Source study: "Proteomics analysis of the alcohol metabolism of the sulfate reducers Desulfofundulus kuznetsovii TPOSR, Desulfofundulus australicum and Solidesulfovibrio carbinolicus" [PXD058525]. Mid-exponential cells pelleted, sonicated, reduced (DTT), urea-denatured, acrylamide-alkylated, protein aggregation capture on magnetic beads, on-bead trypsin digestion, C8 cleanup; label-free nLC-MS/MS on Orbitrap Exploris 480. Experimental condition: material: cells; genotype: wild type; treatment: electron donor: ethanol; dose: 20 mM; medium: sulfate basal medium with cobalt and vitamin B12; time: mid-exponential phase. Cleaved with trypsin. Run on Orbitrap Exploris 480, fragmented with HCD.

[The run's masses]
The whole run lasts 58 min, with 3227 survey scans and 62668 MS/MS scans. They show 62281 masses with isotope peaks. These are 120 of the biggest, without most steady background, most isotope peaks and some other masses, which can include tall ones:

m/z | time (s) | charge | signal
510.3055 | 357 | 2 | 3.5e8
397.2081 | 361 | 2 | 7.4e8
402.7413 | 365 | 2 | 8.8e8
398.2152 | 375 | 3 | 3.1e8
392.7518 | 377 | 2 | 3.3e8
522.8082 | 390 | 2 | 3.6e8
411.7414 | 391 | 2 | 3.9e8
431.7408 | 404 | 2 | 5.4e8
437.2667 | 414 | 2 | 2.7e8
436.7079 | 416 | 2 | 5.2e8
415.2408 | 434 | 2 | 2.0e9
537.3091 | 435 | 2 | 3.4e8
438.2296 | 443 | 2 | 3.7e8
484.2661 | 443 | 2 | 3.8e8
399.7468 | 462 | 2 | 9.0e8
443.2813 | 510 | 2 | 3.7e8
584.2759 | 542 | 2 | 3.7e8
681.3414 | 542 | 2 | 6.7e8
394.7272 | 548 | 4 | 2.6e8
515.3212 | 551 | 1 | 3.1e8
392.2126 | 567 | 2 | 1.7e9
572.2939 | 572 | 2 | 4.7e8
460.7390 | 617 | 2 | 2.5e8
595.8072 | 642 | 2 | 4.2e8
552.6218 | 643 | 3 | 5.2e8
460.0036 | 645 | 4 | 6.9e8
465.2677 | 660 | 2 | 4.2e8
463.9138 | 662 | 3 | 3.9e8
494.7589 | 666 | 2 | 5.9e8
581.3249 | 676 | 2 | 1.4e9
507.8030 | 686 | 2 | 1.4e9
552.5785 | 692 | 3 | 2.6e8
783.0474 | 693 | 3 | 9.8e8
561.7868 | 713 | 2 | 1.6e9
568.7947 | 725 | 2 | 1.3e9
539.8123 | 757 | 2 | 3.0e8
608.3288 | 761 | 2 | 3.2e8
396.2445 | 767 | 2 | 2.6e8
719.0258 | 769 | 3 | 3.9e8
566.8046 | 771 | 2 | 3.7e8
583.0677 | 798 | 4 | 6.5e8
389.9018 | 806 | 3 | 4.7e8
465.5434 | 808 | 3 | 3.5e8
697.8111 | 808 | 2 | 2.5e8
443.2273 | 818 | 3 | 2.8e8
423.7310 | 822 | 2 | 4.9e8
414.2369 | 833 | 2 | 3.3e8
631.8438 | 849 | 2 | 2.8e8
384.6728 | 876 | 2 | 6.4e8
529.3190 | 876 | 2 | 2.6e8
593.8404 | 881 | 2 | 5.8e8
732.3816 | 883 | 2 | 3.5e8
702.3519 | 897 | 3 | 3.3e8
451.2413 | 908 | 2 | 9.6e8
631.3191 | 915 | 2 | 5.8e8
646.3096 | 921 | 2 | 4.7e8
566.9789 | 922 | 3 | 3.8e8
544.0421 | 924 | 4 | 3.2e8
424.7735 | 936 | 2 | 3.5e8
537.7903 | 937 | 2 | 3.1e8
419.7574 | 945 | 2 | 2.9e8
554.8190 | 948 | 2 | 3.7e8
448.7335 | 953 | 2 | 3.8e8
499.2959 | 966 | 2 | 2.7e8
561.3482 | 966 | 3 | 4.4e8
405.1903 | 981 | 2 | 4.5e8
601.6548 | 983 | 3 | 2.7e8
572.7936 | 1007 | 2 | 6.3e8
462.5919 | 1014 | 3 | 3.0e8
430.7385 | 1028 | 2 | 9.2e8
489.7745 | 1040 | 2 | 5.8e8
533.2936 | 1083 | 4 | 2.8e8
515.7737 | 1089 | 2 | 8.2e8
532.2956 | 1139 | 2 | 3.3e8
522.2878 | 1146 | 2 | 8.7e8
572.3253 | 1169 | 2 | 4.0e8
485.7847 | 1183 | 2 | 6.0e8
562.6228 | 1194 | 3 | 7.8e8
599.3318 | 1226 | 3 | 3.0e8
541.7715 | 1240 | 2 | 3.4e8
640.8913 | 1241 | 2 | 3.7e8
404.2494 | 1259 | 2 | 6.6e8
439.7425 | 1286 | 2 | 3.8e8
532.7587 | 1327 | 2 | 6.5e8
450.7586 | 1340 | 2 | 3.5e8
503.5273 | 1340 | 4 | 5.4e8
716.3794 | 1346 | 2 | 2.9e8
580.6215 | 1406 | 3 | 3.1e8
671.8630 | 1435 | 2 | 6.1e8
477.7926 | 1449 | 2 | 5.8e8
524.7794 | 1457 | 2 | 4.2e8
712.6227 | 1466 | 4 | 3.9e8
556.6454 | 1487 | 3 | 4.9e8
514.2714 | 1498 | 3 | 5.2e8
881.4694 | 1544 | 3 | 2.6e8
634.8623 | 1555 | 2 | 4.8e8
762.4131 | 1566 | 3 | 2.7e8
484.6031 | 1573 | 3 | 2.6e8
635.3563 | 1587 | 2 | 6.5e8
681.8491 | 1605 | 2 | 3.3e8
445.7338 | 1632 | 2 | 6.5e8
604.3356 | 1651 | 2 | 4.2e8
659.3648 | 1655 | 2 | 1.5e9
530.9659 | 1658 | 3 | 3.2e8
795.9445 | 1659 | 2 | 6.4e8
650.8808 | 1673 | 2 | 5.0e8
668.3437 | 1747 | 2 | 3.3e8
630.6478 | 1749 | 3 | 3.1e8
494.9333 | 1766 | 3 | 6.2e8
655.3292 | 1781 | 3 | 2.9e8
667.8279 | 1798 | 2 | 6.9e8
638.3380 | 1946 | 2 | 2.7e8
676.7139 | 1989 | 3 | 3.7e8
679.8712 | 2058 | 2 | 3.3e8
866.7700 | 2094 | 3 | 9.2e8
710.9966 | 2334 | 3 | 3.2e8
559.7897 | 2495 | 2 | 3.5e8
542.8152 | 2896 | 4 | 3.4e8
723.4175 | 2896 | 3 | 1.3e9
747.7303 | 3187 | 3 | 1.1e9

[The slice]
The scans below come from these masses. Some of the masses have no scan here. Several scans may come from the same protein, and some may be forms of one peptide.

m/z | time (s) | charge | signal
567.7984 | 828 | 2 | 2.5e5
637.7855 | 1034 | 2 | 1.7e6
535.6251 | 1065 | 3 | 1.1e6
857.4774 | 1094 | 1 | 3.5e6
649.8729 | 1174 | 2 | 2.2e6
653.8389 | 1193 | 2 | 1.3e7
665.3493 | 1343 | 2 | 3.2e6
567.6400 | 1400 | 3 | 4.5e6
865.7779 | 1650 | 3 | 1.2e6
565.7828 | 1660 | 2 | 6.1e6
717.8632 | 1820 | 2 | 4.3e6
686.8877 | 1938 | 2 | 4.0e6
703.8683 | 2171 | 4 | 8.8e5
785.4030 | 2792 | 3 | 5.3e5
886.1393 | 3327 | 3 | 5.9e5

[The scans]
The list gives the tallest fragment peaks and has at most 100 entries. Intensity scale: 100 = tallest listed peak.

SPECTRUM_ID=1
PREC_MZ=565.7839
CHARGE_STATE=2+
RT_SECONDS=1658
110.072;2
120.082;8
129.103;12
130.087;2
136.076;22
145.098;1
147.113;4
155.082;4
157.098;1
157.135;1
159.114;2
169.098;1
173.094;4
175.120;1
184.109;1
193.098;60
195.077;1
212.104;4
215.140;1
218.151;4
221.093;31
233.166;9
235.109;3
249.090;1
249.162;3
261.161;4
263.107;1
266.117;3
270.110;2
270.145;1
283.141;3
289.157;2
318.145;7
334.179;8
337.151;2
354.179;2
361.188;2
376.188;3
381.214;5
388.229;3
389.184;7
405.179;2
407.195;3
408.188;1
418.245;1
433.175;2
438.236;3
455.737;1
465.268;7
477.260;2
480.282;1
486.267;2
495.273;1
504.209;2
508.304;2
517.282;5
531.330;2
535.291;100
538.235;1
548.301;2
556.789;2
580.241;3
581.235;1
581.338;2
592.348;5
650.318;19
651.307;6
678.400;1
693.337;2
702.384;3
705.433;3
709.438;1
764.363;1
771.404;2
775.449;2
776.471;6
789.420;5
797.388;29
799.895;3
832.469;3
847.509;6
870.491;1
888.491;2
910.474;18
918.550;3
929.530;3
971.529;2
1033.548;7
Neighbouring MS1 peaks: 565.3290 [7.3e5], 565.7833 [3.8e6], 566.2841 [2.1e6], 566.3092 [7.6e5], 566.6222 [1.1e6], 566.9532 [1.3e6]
Top hit: GYLFDPGYAK
ID confidence: 99%
Peaks accounted for: y1+ (147.11) | y2+ (218.15) | y3+ (381.21) | y4+ (438.24) | y5+ (535.29) | y6+ (650.32) | y7+ (797.39) | y8+ (910.47) | y8++ (455.74) | b2+ (221.09) | b3+ (334.18) | b6+ (693.34) | y1-H2O+ (129.10) | y1-NH3+ (130.09) | a2+ (193.10) | int. PG (155.08) | int. LF-CO (233.17) | int. YA (235.11) | int. LF (261.16) | int. DPG (270.11) | int. PGY (318.15) | int. LFD (376.19) | int. PGYA (389.18) | int. DPGY (433.18) | Imm-F (120.08) | Imm-Y (136.08)

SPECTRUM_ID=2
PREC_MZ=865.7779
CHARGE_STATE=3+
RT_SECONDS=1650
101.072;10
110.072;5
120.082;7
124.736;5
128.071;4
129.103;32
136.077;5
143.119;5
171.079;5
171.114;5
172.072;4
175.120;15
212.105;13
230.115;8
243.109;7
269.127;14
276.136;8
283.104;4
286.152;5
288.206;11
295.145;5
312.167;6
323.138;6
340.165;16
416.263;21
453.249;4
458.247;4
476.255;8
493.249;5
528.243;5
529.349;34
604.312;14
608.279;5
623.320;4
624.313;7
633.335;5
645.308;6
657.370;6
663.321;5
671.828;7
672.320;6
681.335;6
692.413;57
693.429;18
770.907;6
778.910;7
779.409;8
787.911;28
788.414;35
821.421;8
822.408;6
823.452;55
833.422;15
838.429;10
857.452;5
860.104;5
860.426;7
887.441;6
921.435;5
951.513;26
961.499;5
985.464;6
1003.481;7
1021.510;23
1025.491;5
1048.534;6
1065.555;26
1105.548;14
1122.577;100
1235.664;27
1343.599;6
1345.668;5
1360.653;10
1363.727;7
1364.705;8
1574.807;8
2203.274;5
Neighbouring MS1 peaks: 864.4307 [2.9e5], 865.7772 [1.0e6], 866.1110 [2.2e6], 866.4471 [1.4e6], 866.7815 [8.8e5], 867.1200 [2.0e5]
Top hit: AEKFQTQSTPNGALGNQMYLQLR
ID confidence: 99%
Peaks accounted for: y1+ (175.12) | y2+ (288.21) | y3+ (416.26) | y4+ (529.35) | y5+ (692.41) | y6+ (823.45) | y7+ (951.51) | y8+ (1065.56) | y9+ (1122.58) | y10+ (1235.66) | y12+ (1363.73) | y14+ (1574.81) | y14++ (787.91) | y15++ (838.43) | b4+ (476.26) | b5+ (604.31) | b7+ (833.42) | b9+ (1021.51) | b12++ (645.31) | b13+ (1360.65) | y8-NH3+ (1048.53) | y9-NH3+ (1105.55) | y14-NH3++ (779.41) | b4-H2O+ (458.25) | b4-NH3++ (230.12) | b9-H2O+ (1003.48) | b13-H2O++ (671.83) | b13-NH3++ (672.32) | precursor-NH3+++ (860.10) | int. LG-CO (143.12) | int. LG (171.11) | int. NG (172.07) | int. PN (212.11) | int. NQ (243.11) | int. PNG (269.13) | int. FQ (276.14) | int. PNGA (340.17) | int. PNGAL (453.25) | Imm-Q (101.07) | Imm-F (120.08) | Imm-Y (136.08) | y14++ M+1 (788.41)

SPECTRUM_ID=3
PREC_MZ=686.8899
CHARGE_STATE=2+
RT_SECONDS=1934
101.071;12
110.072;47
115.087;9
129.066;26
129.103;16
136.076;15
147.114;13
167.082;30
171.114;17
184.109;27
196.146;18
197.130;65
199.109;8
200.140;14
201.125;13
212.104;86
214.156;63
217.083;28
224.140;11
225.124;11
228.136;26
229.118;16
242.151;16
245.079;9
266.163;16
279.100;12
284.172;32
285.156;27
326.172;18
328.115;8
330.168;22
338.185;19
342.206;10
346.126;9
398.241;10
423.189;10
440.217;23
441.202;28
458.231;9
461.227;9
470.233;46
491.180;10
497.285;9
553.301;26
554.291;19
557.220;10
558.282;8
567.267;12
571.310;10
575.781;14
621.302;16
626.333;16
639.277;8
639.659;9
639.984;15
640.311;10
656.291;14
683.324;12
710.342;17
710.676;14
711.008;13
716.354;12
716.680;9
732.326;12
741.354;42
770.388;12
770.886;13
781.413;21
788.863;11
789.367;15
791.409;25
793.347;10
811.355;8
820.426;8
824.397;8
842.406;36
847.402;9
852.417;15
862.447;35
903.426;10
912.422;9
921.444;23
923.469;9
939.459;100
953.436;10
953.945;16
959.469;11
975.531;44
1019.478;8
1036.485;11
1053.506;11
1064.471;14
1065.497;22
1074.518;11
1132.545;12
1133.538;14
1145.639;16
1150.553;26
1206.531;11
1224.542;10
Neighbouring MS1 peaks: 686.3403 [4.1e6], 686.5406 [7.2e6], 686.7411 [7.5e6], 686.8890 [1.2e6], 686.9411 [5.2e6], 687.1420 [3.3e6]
Top hit: NLGIIAGLPADYR
ID confidence: 90%
Peaks accounted for: y2+ (338.19) | y5+ (621.30) | y7+ (791.41) | y8+ (862.45) | y9+ (975.53) | y11+ (1145.64) | b2+ (228.14) | b3+ (285.16) | b4+ (398.24) | a2+ (200.14) | Imm-Y (136.08)
Probably mixed in: QITDLLDAAGMKYHVYDETIPNPTDENVHK (5+, m/z 686.34): y1+ (147.11) | b2+ (242.15) | y2+ (284.17) | y4+ (497.29) | b5+ (571.31) | y5+ (626.33) | y6+ (741.35) | y7+ (842.41) | y8+ (939.46) | y9+ (1053.51) | y10+ (1150.55)

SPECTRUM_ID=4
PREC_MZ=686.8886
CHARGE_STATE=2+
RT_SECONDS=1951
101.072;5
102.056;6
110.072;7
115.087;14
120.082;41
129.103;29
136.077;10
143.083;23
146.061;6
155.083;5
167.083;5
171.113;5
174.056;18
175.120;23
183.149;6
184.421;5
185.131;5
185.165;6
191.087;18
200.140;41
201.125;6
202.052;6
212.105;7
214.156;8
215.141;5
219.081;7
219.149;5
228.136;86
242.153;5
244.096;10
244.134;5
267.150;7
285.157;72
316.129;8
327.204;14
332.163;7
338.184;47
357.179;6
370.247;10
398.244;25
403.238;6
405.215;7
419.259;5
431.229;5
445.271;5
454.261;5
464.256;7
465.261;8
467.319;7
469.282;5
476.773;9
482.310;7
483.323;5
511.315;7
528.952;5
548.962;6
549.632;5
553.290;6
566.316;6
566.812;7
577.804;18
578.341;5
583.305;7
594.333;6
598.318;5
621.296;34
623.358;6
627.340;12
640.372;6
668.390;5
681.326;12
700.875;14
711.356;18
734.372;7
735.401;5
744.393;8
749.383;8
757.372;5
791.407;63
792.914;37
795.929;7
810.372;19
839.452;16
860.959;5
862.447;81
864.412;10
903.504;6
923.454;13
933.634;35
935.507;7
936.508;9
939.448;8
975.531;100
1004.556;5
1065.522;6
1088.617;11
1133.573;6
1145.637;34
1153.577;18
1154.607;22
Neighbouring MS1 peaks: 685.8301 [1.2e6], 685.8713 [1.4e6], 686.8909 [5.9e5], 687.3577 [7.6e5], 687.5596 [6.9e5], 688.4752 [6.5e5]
The same precursor as scan 3 and at about the same time. Shared peaks include that scan's b3+, b4+, y2+, y5+, y7+, y8+, y9+ and y11+.
Top hit: NLGIIAGLPADYR
ID confidence: 99%
Peaks accounted for: y1+ (175.12) | y2+ (338.18) | y5+ (621.30) | y7+ (791.41) | y8+ (862.45) | y9+ (975.53) | y10+ (1088.62) | y11+ (1145.64) | b2+ (228.14) | b3+ (285.16) | b4+ (398.24) | b3-H2O+ (267.15) | a2+ (200.14) | a4+ (370.25) | int. LG (171.11) | int. IA (185.13) | int. IAG (242.15) | Imm-Y (136.08)

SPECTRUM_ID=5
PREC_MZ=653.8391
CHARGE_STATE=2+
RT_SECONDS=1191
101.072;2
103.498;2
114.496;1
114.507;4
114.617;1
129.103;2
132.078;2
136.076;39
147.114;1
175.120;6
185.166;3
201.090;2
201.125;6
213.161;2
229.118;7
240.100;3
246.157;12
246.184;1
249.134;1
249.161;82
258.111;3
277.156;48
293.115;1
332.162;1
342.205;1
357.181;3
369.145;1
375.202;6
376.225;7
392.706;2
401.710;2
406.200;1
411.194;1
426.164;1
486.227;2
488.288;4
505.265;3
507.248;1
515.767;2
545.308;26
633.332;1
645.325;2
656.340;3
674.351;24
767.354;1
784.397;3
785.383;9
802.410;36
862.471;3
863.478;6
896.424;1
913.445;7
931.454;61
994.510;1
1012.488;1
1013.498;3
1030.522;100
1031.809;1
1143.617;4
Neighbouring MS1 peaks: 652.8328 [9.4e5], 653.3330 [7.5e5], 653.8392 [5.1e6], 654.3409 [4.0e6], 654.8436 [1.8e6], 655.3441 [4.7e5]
Top hit: YIVEQEGLEAR
ID confidence: 99%
Peaks accounted for: y1+ (175.12) | y2+ (246.16) | y3+ (375.20) | y4+ (488.29) | y5+ (545.31) | y6+ (674.35) | y7+ (802.41) | y7++ (401.71) | y8+ (931.45) | y9+ (1030.52) | y9++ (515.77) | y10+ (1143.62) | b2+ (277.16) | b3+ (376.23) | b4+ (505.27) | b5+ (633.33) | y6-H2O+ (656.34) | y7-H2O+ (784.40) | y7-NH3+ (785.38) | y7-H2O++ (392.71) | y8-H2O+ (913.45) | y9-NH3+ (1013.50) | y9-NH3++ (507.25) | a2+ (249.16) | precursor-NH3++ (645.33) | int. IV-CO (185.17) | int. EA (201.09) | int. VE-CO (201.13) | int. IV (213.16) | int. VE (229.12) | int. EQ-H2O (240.10) | int. EQ (258.11) | int. IVE (342.21) | int. VEQ (357.18) | Imm-Q (101.07) | Imm-Y (136.08)

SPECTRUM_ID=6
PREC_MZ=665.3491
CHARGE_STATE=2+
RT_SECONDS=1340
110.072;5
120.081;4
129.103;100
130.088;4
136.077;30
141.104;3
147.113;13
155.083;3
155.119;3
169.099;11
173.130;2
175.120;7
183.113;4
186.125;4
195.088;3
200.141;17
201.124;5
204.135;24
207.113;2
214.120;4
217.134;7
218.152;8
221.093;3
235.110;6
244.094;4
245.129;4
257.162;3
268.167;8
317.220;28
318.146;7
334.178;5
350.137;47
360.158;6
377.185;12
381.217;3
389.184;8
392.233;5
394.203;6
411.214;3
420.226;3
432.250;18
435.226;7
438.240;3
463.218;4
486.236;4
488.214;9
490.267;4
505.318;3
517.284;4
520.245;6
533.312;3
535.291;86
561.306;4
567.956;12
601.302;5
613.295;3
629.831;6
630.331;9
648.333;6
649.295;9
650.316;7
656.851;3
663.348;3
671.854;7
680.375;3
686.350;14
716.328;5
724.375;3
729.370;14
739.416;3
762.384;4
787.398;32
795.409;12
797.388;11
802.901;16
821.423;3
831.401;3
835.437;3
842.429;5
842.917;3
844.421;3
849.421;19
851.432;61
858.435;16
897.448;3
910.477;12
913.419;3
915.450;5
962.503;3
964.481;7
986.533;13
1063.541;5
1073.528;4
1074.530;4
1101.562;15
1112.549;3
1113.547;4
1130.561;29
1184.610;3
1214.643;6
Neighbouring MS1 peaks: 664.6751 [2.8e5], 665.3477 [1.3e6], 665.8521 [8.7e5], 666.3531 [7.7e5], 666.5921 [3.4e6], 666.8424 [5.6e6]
Against scan 1, this peptide measures about 199.13 Da heavier. Shared peaks include scan 1's y1+, y2+, y3+, y4+, y5+, y6+, y7+ and y8+. Moved by the same mass: that scan's b2+ to 420.23 (b4+ here), b3+ to 533.31 (b5+ here).
Top hit: AKGYLFDPGYAK
ID confidence: 99%
Peaks accounted for: y1+ (147.11) | y2+ (218.15) | y3+ (381.22) | y4+ (438.24) | y5+ (535.29) | y6+ (650.32) | y7+ (797.39) | y8+ (910.48) | y9+ (1073.53) | y10+ (1130.56) | y11++ (629.83) | b2+ (200.14) | b3+ (257.16) | b4+ (420.23) | b5+ (533.31) | b6+ (680.38) | b7+ (795.41) | b10+ (1112.55) | y1-H2O+ (129.10) | y1-NH3+ (130.09) | y2-NH3+ (201.12) | b2-NH3+ (183.11) | b6-NH3+ (663.35) | a4+ (392.23) | a5+ (505.32) | int. PGY (318.15) | int. GYL (334.18) | int. FDP (360.16) | int. PGYA (389.18) | Imm-F (120.08) | Imm-Y (136.08) | y11++ M+1 (630.33) | y9+ M+1 (1074.53) | b10+ M+1 (1113.55)

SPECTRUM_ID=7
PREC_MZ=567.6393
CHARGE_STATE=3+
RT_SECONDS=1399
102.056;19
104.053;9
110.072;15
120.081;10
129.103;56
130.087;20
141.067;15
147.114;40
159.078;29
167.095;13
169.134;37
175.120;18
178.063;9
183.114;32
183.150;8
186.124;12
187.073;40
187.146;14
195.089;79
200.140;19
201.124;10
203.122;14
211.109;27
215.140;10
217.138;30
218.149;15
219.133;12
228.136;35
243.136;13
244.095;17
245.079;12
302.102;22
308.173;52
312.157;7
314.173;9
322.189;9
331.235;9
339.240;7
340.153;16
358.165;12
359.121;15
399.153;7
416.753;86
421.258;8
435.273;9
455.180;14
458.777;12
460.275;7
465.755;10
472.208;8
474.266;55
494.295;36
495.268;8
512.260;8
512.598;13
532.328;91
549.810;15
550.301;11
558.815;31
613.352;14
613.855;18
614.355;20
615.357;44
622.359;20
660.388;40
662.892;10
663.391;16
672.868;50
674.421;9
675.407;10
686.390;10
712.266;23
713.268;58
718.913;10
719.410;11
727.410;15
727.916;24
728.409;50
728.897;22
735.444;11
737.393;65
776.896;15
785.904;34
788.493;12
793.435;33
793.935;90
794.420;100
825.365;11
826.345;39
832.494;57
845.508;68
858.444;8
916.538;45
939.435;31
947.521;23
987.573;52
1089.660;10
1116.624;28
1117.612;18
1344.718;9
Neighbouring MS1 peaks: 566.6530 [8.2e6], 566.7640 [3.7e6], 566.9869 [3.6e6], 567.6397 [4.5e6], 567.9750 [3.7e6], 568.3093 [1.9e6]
Top hit: LNEDLEAAGKQPIFR
ID confidence: 99%
Peaks accounted for: y1+ (175.12) | y2+ (322.19) | y3+ (435.27) | y4+ (532.33) | y5+ (660.39) | y6+ (788.49) | y7+ (845.51) | y8+ (916.54) | y8++ (458.78) | y9+ (987.57) | y9++ (494.30) | y10+ (1116.62) | y10++ (558.82) | y11++ (615.36) | y12+ (1344.72) | y12++ (672.87) | y13++ (737.39) | y14++ (794.42) | b2+ (228.14) | b4+ (472.21) | y10-H2O++ (549.81) | y10-NH3++ (550.30) | y14-NH3++ (785.90) | b2-NH3+ (211.11) | b3-NH3+ (340.15) | b4-NH3+ (455.18) | b10-H2O++ (512.26) | a2+ (200.14) | int. LEA (314.17) | int. EDL (358.17) | int. NED (359.12) | Imm-E (102.06) | Imm-F (120.08)

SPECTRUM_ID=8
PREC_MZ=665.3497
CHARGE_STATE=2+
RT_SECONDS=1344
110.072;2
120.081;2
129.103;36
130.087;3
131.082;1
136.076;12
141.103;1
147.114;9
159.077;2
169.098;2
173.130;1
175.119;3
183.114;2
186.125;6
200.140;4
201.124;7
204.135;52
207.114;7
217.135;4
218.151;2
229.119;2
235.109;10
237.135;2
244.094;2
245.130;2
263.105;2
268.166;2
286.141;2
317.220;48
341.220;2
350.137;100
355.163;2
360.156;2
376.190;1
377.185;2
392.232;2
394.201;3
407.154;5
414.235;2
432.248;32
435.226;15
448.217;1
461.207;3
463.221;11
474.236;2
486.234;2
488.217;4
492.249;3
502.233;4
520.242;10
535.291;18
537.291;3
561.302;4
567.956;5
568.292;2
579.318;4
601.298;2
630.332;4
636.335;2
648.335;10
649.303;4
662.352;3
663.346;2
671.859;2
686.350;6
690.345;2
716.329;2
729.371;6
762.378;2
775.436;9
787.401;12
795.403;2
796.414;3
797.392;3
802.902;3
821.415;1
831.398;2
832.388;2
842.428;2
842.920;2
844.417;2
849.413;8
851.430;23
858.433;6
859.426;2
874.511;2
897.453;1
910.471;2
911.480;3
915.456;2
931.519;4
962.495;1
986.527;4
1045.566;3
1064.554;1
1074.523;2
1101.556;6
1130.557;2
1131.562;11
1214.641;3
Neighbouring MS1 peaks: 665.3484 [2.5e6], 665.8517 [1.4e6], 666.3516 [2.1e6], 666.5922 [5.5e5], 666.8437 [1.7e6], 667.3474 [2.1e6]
The same precursor as scan 6 and at about the same time. Shared peaks include that scan's b2+, b7+, y1+, y2+, y5+, y7+, y8+ and y10+.
Top hit: AKGYLFDPGYAK
ID confidence: 85%
Peaks accounted for: y1+ (147.11) | y2+ (218.15) | y5+ (535.29) | y7+ (797.39) | y8+ (910.47) | y10+ (1130.56) | b2+ (200.14) | b7+ (795.40) | y1-H2O+ (129.10) | y1-NH3+ (130.09) | y2-NH3+ (201.12) | b2-NH3+ (183.11) | Imm-F (120.08) | Imm-Y (136.08)

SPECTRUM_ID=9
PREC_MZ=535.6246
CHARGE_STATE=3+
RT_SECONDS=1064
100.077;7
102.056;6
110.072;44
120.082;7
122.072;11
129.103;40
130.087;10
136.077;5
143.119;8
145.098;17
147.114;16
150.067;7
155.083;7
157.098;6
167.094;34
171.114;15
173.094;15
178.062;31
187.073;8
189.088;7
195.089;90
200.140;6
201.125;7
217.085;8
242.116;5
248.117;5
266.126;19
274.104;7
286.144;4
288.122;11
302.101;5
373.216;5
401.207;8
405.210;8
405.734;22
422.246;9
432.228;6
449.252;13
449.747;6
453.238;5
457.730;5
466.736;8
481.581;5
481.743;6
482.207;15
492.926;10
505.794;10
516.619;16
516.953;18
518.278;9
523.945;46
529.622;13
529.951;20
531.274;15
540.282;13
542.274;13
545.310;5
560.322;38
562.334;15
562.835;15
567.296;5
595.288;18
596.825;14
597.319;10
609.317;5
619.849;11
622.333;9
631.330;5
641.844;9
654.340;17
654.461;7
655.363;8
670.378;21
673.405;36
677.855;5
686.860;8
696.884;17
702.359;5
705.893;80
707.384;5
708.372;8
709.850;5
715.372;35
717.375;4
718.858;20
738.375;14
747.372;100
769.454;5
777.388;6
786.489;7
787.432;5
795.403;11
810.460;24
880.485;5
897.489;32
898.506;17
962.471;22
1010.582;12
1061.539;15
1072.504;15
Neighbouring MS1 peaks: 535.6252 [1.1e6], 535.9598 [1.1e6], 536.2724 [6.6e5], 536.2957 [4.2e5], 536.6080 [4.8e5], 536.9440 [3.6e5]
Top hit: GHATDILSHLGRAEK
ID confidence: 99%
Peaks accounted for: y1+ (147.11) | y5+ (560.32) | y6+ (673.41) | y7+ (810.46) | y7++ (405.73) | y8+ (897.49) | y8++ (449.25) | y9+ (1010.58) | y9++ (505.79) | y10++ (562.33) | y11++ (619.85) | y12++ (670.38) | y13++ (705.89) | y14+++ (516.62) | b2+ (195.09) | b3+ (266.13) | b5+ (482.21) | b6+ (595.29) | b7+ (708.37) | b8+ (795.40) | b9++ (466.74) | y1-H2O+ (129.10) | y1-NH3+ (130.09) | y13-H2O++ (696.88) | b3-H2O+ (248.12) | b8-H2O+ (777.39) | b9-H2O++ (457.73) | a2+ (167.09) | a6+ (567.30) | precursor-H2O+++ (529.62) | precursor-NH3+++ (529.95) | int. LG-CO (143.12) | int. AT-CO (145.10) | int. AT-H2O (155.08) | int. LG (171.11) | int. AT (173.09) | int. TD-CO (189.09) | int. LS (201.13) | int. TD (217.09) | int. ATD (288.12) | int. ATDI (401.21) | Imm-E (102.06) | Imm-H (110.07) | y14+++ M+1 (516.95) | y10++ M+1 (562.84)

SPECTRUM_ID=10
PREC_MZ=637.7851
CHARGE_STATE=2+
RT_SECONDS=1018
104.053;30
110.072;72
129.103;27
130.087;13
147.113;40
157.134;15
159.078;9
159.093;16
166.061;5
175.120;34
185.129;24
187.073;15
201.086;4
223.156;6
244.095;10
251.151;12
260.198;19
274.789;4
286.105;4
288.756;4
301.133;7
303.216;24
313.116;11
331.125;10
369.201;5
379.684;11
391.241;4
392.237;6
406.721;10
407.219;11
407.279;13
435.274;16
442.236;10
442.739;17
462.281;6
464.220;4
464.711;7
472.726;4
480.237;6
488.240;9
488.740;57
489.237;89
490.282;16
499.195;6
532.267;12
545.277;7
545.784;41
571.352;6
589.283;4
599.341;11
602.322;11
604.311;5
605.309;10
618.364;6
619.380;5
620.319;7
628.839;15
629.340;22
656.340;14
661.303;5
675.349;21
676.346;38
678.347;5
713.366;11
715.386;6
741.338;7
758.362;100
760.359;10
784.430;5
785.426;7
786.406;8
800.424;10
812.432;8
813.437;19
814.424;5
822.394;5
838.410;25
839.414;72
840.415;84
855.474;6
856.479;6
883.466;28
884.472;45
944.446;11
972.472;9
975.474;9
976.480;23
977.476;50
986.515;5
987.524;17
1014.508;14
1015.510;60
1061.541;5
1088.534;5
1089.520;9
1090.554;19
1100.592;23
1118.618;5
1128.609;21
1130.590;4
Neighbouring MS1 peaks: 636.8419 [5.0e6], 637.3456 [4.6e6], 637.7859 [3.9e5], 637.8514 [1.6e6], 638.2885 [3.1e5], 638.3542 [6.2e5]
Top hit: DAGSWPEYGHR
ID confidence: 99%
Peaks accounted for: y1+ (175.12) | y3+ (369.20) | y4+ (532.27) | y5+ (661.30) | y6+ (758.36) | y6++ (379.68) | y7+ (944.45) | y7++ (472.73) | b2+ (187.07) | b3+ (244.10) | b4+ (331.13) | y6-NH3+ (741.34) | y7-NH3++ (464.22) | b4-H2O+ (313.12) | b5-H2O+ (499.20) | a2+ (159.08) | Imm-H (110.07) | Imm-W (159.09)
Probably mixed in: RLSSPDGVAMIK (2+, m/z 637.36): y1+ (147.11) | y2+ (260.20) | y3+ (391.24) | y6+ (618.36) | b6+ (656.34) | b7+ (713.37) | b8+ (812.43) | b9+ (883.47) | b10+ (1014.51)

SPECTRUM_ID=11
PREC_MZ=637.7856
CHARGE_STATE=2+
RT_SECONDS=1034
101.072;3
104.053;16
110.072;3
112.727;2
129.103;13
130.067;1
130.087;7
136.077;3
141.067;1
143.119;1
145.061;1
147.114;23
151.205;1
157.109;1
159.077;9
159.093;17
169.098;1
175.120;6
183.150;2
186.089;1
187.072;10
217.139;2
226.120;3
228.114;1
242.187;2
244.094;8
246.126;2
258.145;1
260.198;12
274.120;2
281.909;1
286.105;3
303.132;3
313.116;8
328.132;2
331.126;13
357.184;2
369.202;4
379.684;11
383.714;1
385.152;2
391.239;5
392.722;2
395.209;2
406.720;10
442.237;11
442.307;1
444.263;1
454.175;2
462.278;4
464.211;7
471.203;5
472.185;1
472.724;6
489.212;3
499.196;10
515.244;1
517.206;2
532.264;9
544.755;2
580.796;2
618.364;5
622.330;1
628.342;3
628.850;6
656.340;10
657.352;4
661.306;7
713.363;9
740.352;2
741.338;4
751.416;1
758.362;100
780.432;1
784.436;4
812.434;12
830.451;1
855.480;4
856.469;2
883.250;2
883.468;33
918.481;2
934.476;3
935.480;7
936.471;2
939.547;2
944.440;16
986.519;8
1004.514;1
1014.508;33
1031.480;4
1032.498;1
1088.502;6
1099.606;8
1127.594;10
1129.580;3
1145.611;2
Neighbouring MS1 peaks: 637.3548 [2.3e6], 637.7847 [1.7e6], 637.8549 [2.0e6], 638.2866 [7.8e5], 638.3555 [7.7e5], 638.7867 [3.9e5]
Same precursor as scan 10 and at about the same time. Shared peaks include that scan's y1+, y3+, y4+, y5+, y6+, y6++, y7+ and y7++.
Top hit: DAGSWPEYGHR
ID confidence: 99%
Peaks accounted for: y1+ (175.12) | y3+ (369.20) | y4+ (532.26) | y5+ (661.31) | y6+ (758.36) | y6++ (379.68) | y7+ (944.44) | y7++ (472.72) | y8+ (1031.48) | y9+ (1088.50) | y9++ (544.76) | b2+ (187.07) | b3+ (244.09) | b4+ (331.13) | b5+ (517.21) | y1-H2O+ (157.11) | y4-NH3+ (515.24) | y6-H2O+ (740.35) | y6-NH3+ (741.34) | y7-NH3++ (464.21) | b4-H2O+ (313.12) | b5-H2O+ (499.20) | a2+ (159.08) | a4+ (303.13) | a5+ (489.21) | int. GS (145.06) | int. SW-CO (246.13) | int. SW (274.12) | Imm-H (110.07) | Imm-Y (136.08) | Imm-W (159.09)
Probably mixed in: RLSSPDGVAMIK (2+, m/z 637.36): y1+ (147.11) | y2+ (260.20) | y3+ (391.24) | y4+ (462.28) | y6+ (618.36) | b6+ (656.34) | b7+ (713.36) | b8+ (812.43) | y8+ (830.45) | b9+ (883.47) | y10+ (1004.51) | b10+ (1014.51) | b11+ (1127.59)

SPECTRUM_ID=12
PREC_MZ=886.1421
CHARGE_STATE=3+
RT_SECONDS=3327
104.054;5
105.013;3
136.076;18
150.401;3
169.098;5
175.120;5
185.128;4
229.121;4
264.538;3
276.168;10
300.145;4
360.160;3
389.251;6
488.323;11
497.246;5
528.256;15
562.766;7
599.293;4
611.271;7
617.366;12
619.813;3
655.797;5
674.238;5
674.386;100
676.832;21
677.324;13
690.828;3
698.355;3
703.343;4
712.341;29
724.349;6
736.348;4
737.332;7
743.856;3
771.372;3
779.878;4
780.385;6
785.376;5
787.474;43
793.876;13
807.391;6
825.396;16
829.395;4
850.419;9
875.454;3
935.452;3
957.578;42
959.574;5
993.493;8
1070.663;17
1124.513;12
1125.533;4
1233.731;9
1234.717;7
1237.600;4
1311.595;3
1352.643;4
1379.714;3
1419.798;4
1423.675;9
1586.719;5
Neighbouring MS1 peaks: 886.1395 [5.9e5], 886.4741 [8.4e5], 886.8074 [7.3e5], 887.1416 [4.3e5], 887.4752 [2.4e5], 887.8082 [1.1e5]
Top hit: IGHMGDITPAMLDAYLAVLGEVLTR
ID confidence: 99%
Peaks accounted for: y1+ (175.12) | y2+ (276.17) | y3+ (389.25) | y4+ (488.32) | y5+ (617.37) | y6+ (674.39) | y7+ (787.47) | y9+ (957.58) | y10+ (1070.66) | y11+ (1233.73) | y13+ (1419.80) | b6+ (611.27) | b7+ (724.35) | b8+ (825.40) | b10+ (993.49) | b10++ (497.25) | b11+ (1124.51) | b11++ (562.77) | b12+ (1237.60) | b13+ (1352.64) | b13++ (676.83) | b14+ (1423.68) | b14++ (712.34) | b15+ (1586.72) | b15++ (793.88) | b16++ (850.42) | b8-H2O+ (807.39) | b14-H2O++ (703.34) | int. PA (169.10) | int. LA (185.13) | int. DI (229.12) | int. MLD (360.16) | int. PAMLDA (599.29) | Imm-M (104.05) | Imm-Y (136.08)

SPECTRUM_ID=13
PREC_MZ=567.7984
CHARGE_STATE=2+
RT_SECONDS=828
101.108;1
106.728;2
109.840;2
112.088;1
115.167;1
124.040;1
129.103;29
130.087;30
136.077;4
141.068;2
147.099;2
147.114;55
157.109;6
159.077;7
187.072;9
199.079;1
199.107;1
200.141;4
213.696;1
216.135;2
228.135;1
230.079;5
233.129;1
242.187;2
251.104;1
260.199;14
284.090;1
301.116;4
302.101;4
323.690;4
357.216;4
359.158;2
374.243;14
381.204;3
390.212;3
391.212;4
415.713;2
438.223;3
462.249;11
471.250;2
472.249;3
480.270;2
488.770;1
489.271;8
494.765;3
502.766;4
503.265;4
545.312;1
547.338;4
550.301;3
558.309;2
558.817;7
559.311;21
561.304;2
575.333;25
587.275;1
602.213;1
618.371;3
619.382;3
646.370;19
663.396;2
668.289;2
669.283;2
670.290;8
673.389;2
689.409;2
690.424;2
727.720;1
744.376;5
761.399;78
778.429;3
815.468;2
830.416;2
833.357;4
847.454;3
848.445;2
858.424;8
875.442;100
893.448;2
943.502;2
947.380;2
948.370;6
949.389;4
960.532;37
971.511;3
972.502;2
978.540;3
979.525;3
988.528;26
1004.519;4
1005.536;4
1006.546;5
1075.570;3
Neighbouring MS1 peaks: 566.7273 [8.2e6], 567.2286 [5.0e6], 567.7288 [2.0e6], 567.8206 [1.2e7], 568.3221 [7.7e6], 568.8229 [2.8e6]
Top hit: not identified
Seems to contain ions of: RYAALADNIK (2+, m/z 567.82): y1+ (147.11) | y2+ (260.20) | y3+ (374.24) | b4+ (462.25) | b5+ (575.33) | b6+ (646.37) | y6+ (673.39) | b7+ (761.40) | y8+ (815.47) | b8+ (875.44) | b9+ (988.53)

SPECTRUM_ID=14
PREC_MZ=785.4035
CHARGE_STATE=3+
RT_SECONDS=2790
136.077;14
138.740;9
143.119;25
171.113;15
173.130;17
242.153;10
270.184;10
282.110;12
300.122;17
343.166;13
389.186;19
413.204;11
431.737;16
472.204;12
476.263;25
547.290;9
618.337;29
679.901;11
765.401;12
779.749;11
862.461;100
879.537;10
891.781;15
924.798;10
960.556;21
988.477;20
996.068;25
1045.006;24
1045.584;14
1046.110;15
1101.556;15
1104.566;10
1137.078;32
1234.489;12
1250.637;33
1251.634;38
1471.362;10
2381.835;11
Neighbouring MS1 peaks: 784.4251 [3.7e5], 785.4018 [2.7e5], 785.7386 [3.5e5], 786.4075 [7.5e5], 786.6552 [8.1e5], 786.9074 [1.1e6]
Top hit: DTTIAFVENLPGYAPFAAPGFR
ID confidence: 90%
Peaks accounted for: y4+ (476.26) | y5+ (547.29) | y6+ (618.34) | y7+ (765.40) | y8+ (862.46) | y8++ (431.74) | y12+ (1250.64) | b10+ (1104.57) | b3-H2O+ (300.12) | b4-H2O+ (413.20) | int. PGYA (389.19) | Imm-Y (136.08) | y12+ M+1 (1251.63)

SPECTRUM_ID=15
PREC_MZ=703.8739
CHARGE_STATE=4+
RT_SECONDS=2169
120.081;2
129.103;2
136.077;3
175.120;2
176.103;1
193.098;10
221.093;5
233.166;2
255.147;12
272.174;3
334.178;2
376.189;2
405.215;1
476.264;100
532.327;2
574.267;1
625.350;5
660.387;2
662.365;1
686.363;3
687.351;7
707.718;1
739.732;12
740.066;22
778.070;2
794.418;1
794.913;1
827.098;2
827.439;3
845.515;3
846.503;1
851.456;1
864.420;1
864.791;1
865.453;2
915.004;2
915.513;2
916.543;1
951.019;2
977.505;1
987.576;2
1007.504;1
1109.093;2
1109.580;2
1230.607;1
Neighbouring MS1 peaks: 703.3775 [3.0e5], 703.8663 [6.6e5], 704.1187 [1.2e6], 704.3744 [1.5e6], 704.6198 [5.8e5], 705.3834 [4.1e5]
Against scan 7, the neutral mass is about 1111.57 Da heavier. Shared peaks include that scan's y1+, y4+, y5+, y8+, y9+ and y14++.
Top hit: GYLFDPGYAKLNEDLEAAGKQPIFR
ID confidence: 90%
Peaks accounted for: y1+ (175.12) | y4+ (532.33) | y5+ (660.39) | y8+ (916.54) | y9+ (987.58) | y14++ (794.42) | y16++ (915.00) | y20++ (1109.09) | y20+++ (739.73) | y21+++ (778.07) | y22+++ (827.10) | y23+++ (864.79) | b2+ (221.09) | b3+ (334.18) | a2+ (193.10) | int. LFD (376.19) | Imm-F (120.08) | Imm-Y (136.08) | y20+++ M+1 (740.07) | y14++ M+1 (794.91) | y22+++ M+1 (827.44) | y16++ M+1 (915.51)

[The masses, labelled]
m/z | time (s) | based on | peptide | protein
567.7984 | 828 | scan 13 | no label | -
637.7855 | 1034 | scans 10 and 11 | DAGSWPEYGHR | Aminotransferase (A0A4P6HHU7)
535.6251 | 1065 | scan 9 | GHATDILSHLGRAEK | Aminotransferase (A0A4P6HHU7)
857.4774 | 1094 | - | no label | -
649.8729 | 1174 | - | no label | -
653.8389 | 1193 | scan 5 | YIVEQEGLEAR | Aminotransferase (A0A4P6HHU7)
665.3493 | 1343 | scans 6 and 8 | AKGYLFDPGYAK | Aminotransferase (A0A4P6HHU7)
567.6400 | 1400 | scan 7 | LNEDLEAAGKQPIFR | Aminotransferase (A0A4P6HHU7)
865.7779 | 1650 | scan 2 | AEKFQTQSTPNGALGNQMYLQLR | Aminotransferase (A0A4P6HHU7)
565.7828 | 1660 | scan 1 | GYLFDPGYAK | Aminotransferase (A0A4P6HHU7)
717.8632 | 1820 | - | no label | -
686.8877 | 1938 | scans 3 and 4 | NLGIIAGLPADYR | Aminotransferase (A0A4P6HHU7)
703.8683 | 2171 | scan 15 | GYLFDPGYAKLNEDLEAAGKQPIFR | Aminotransferase (A0A4P6HHU7)
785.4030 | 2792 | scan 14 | DTTIAFVENLPGYAPFAAPGFR | Aminotransferase (A0A4P6HHU7)
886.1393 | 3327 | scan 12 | IGHMGDITPAMLDAYLAVLGEVLTR | Aminotransferase (A0A4P6HHU7)

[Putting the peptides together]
- Scans 1, 2, 3, 4, 5, 6, 7, 8, 9, 10, 11, 12, 14 and 15: 11 peptides of Aminotransferase (C3Y92_05375, A0A4P6HHU7, Solidesulfovibrio carbinolicus). These scans cover residues 25-35, 49-61, 224-269, 278-299 and 326-377 of its 377 residues.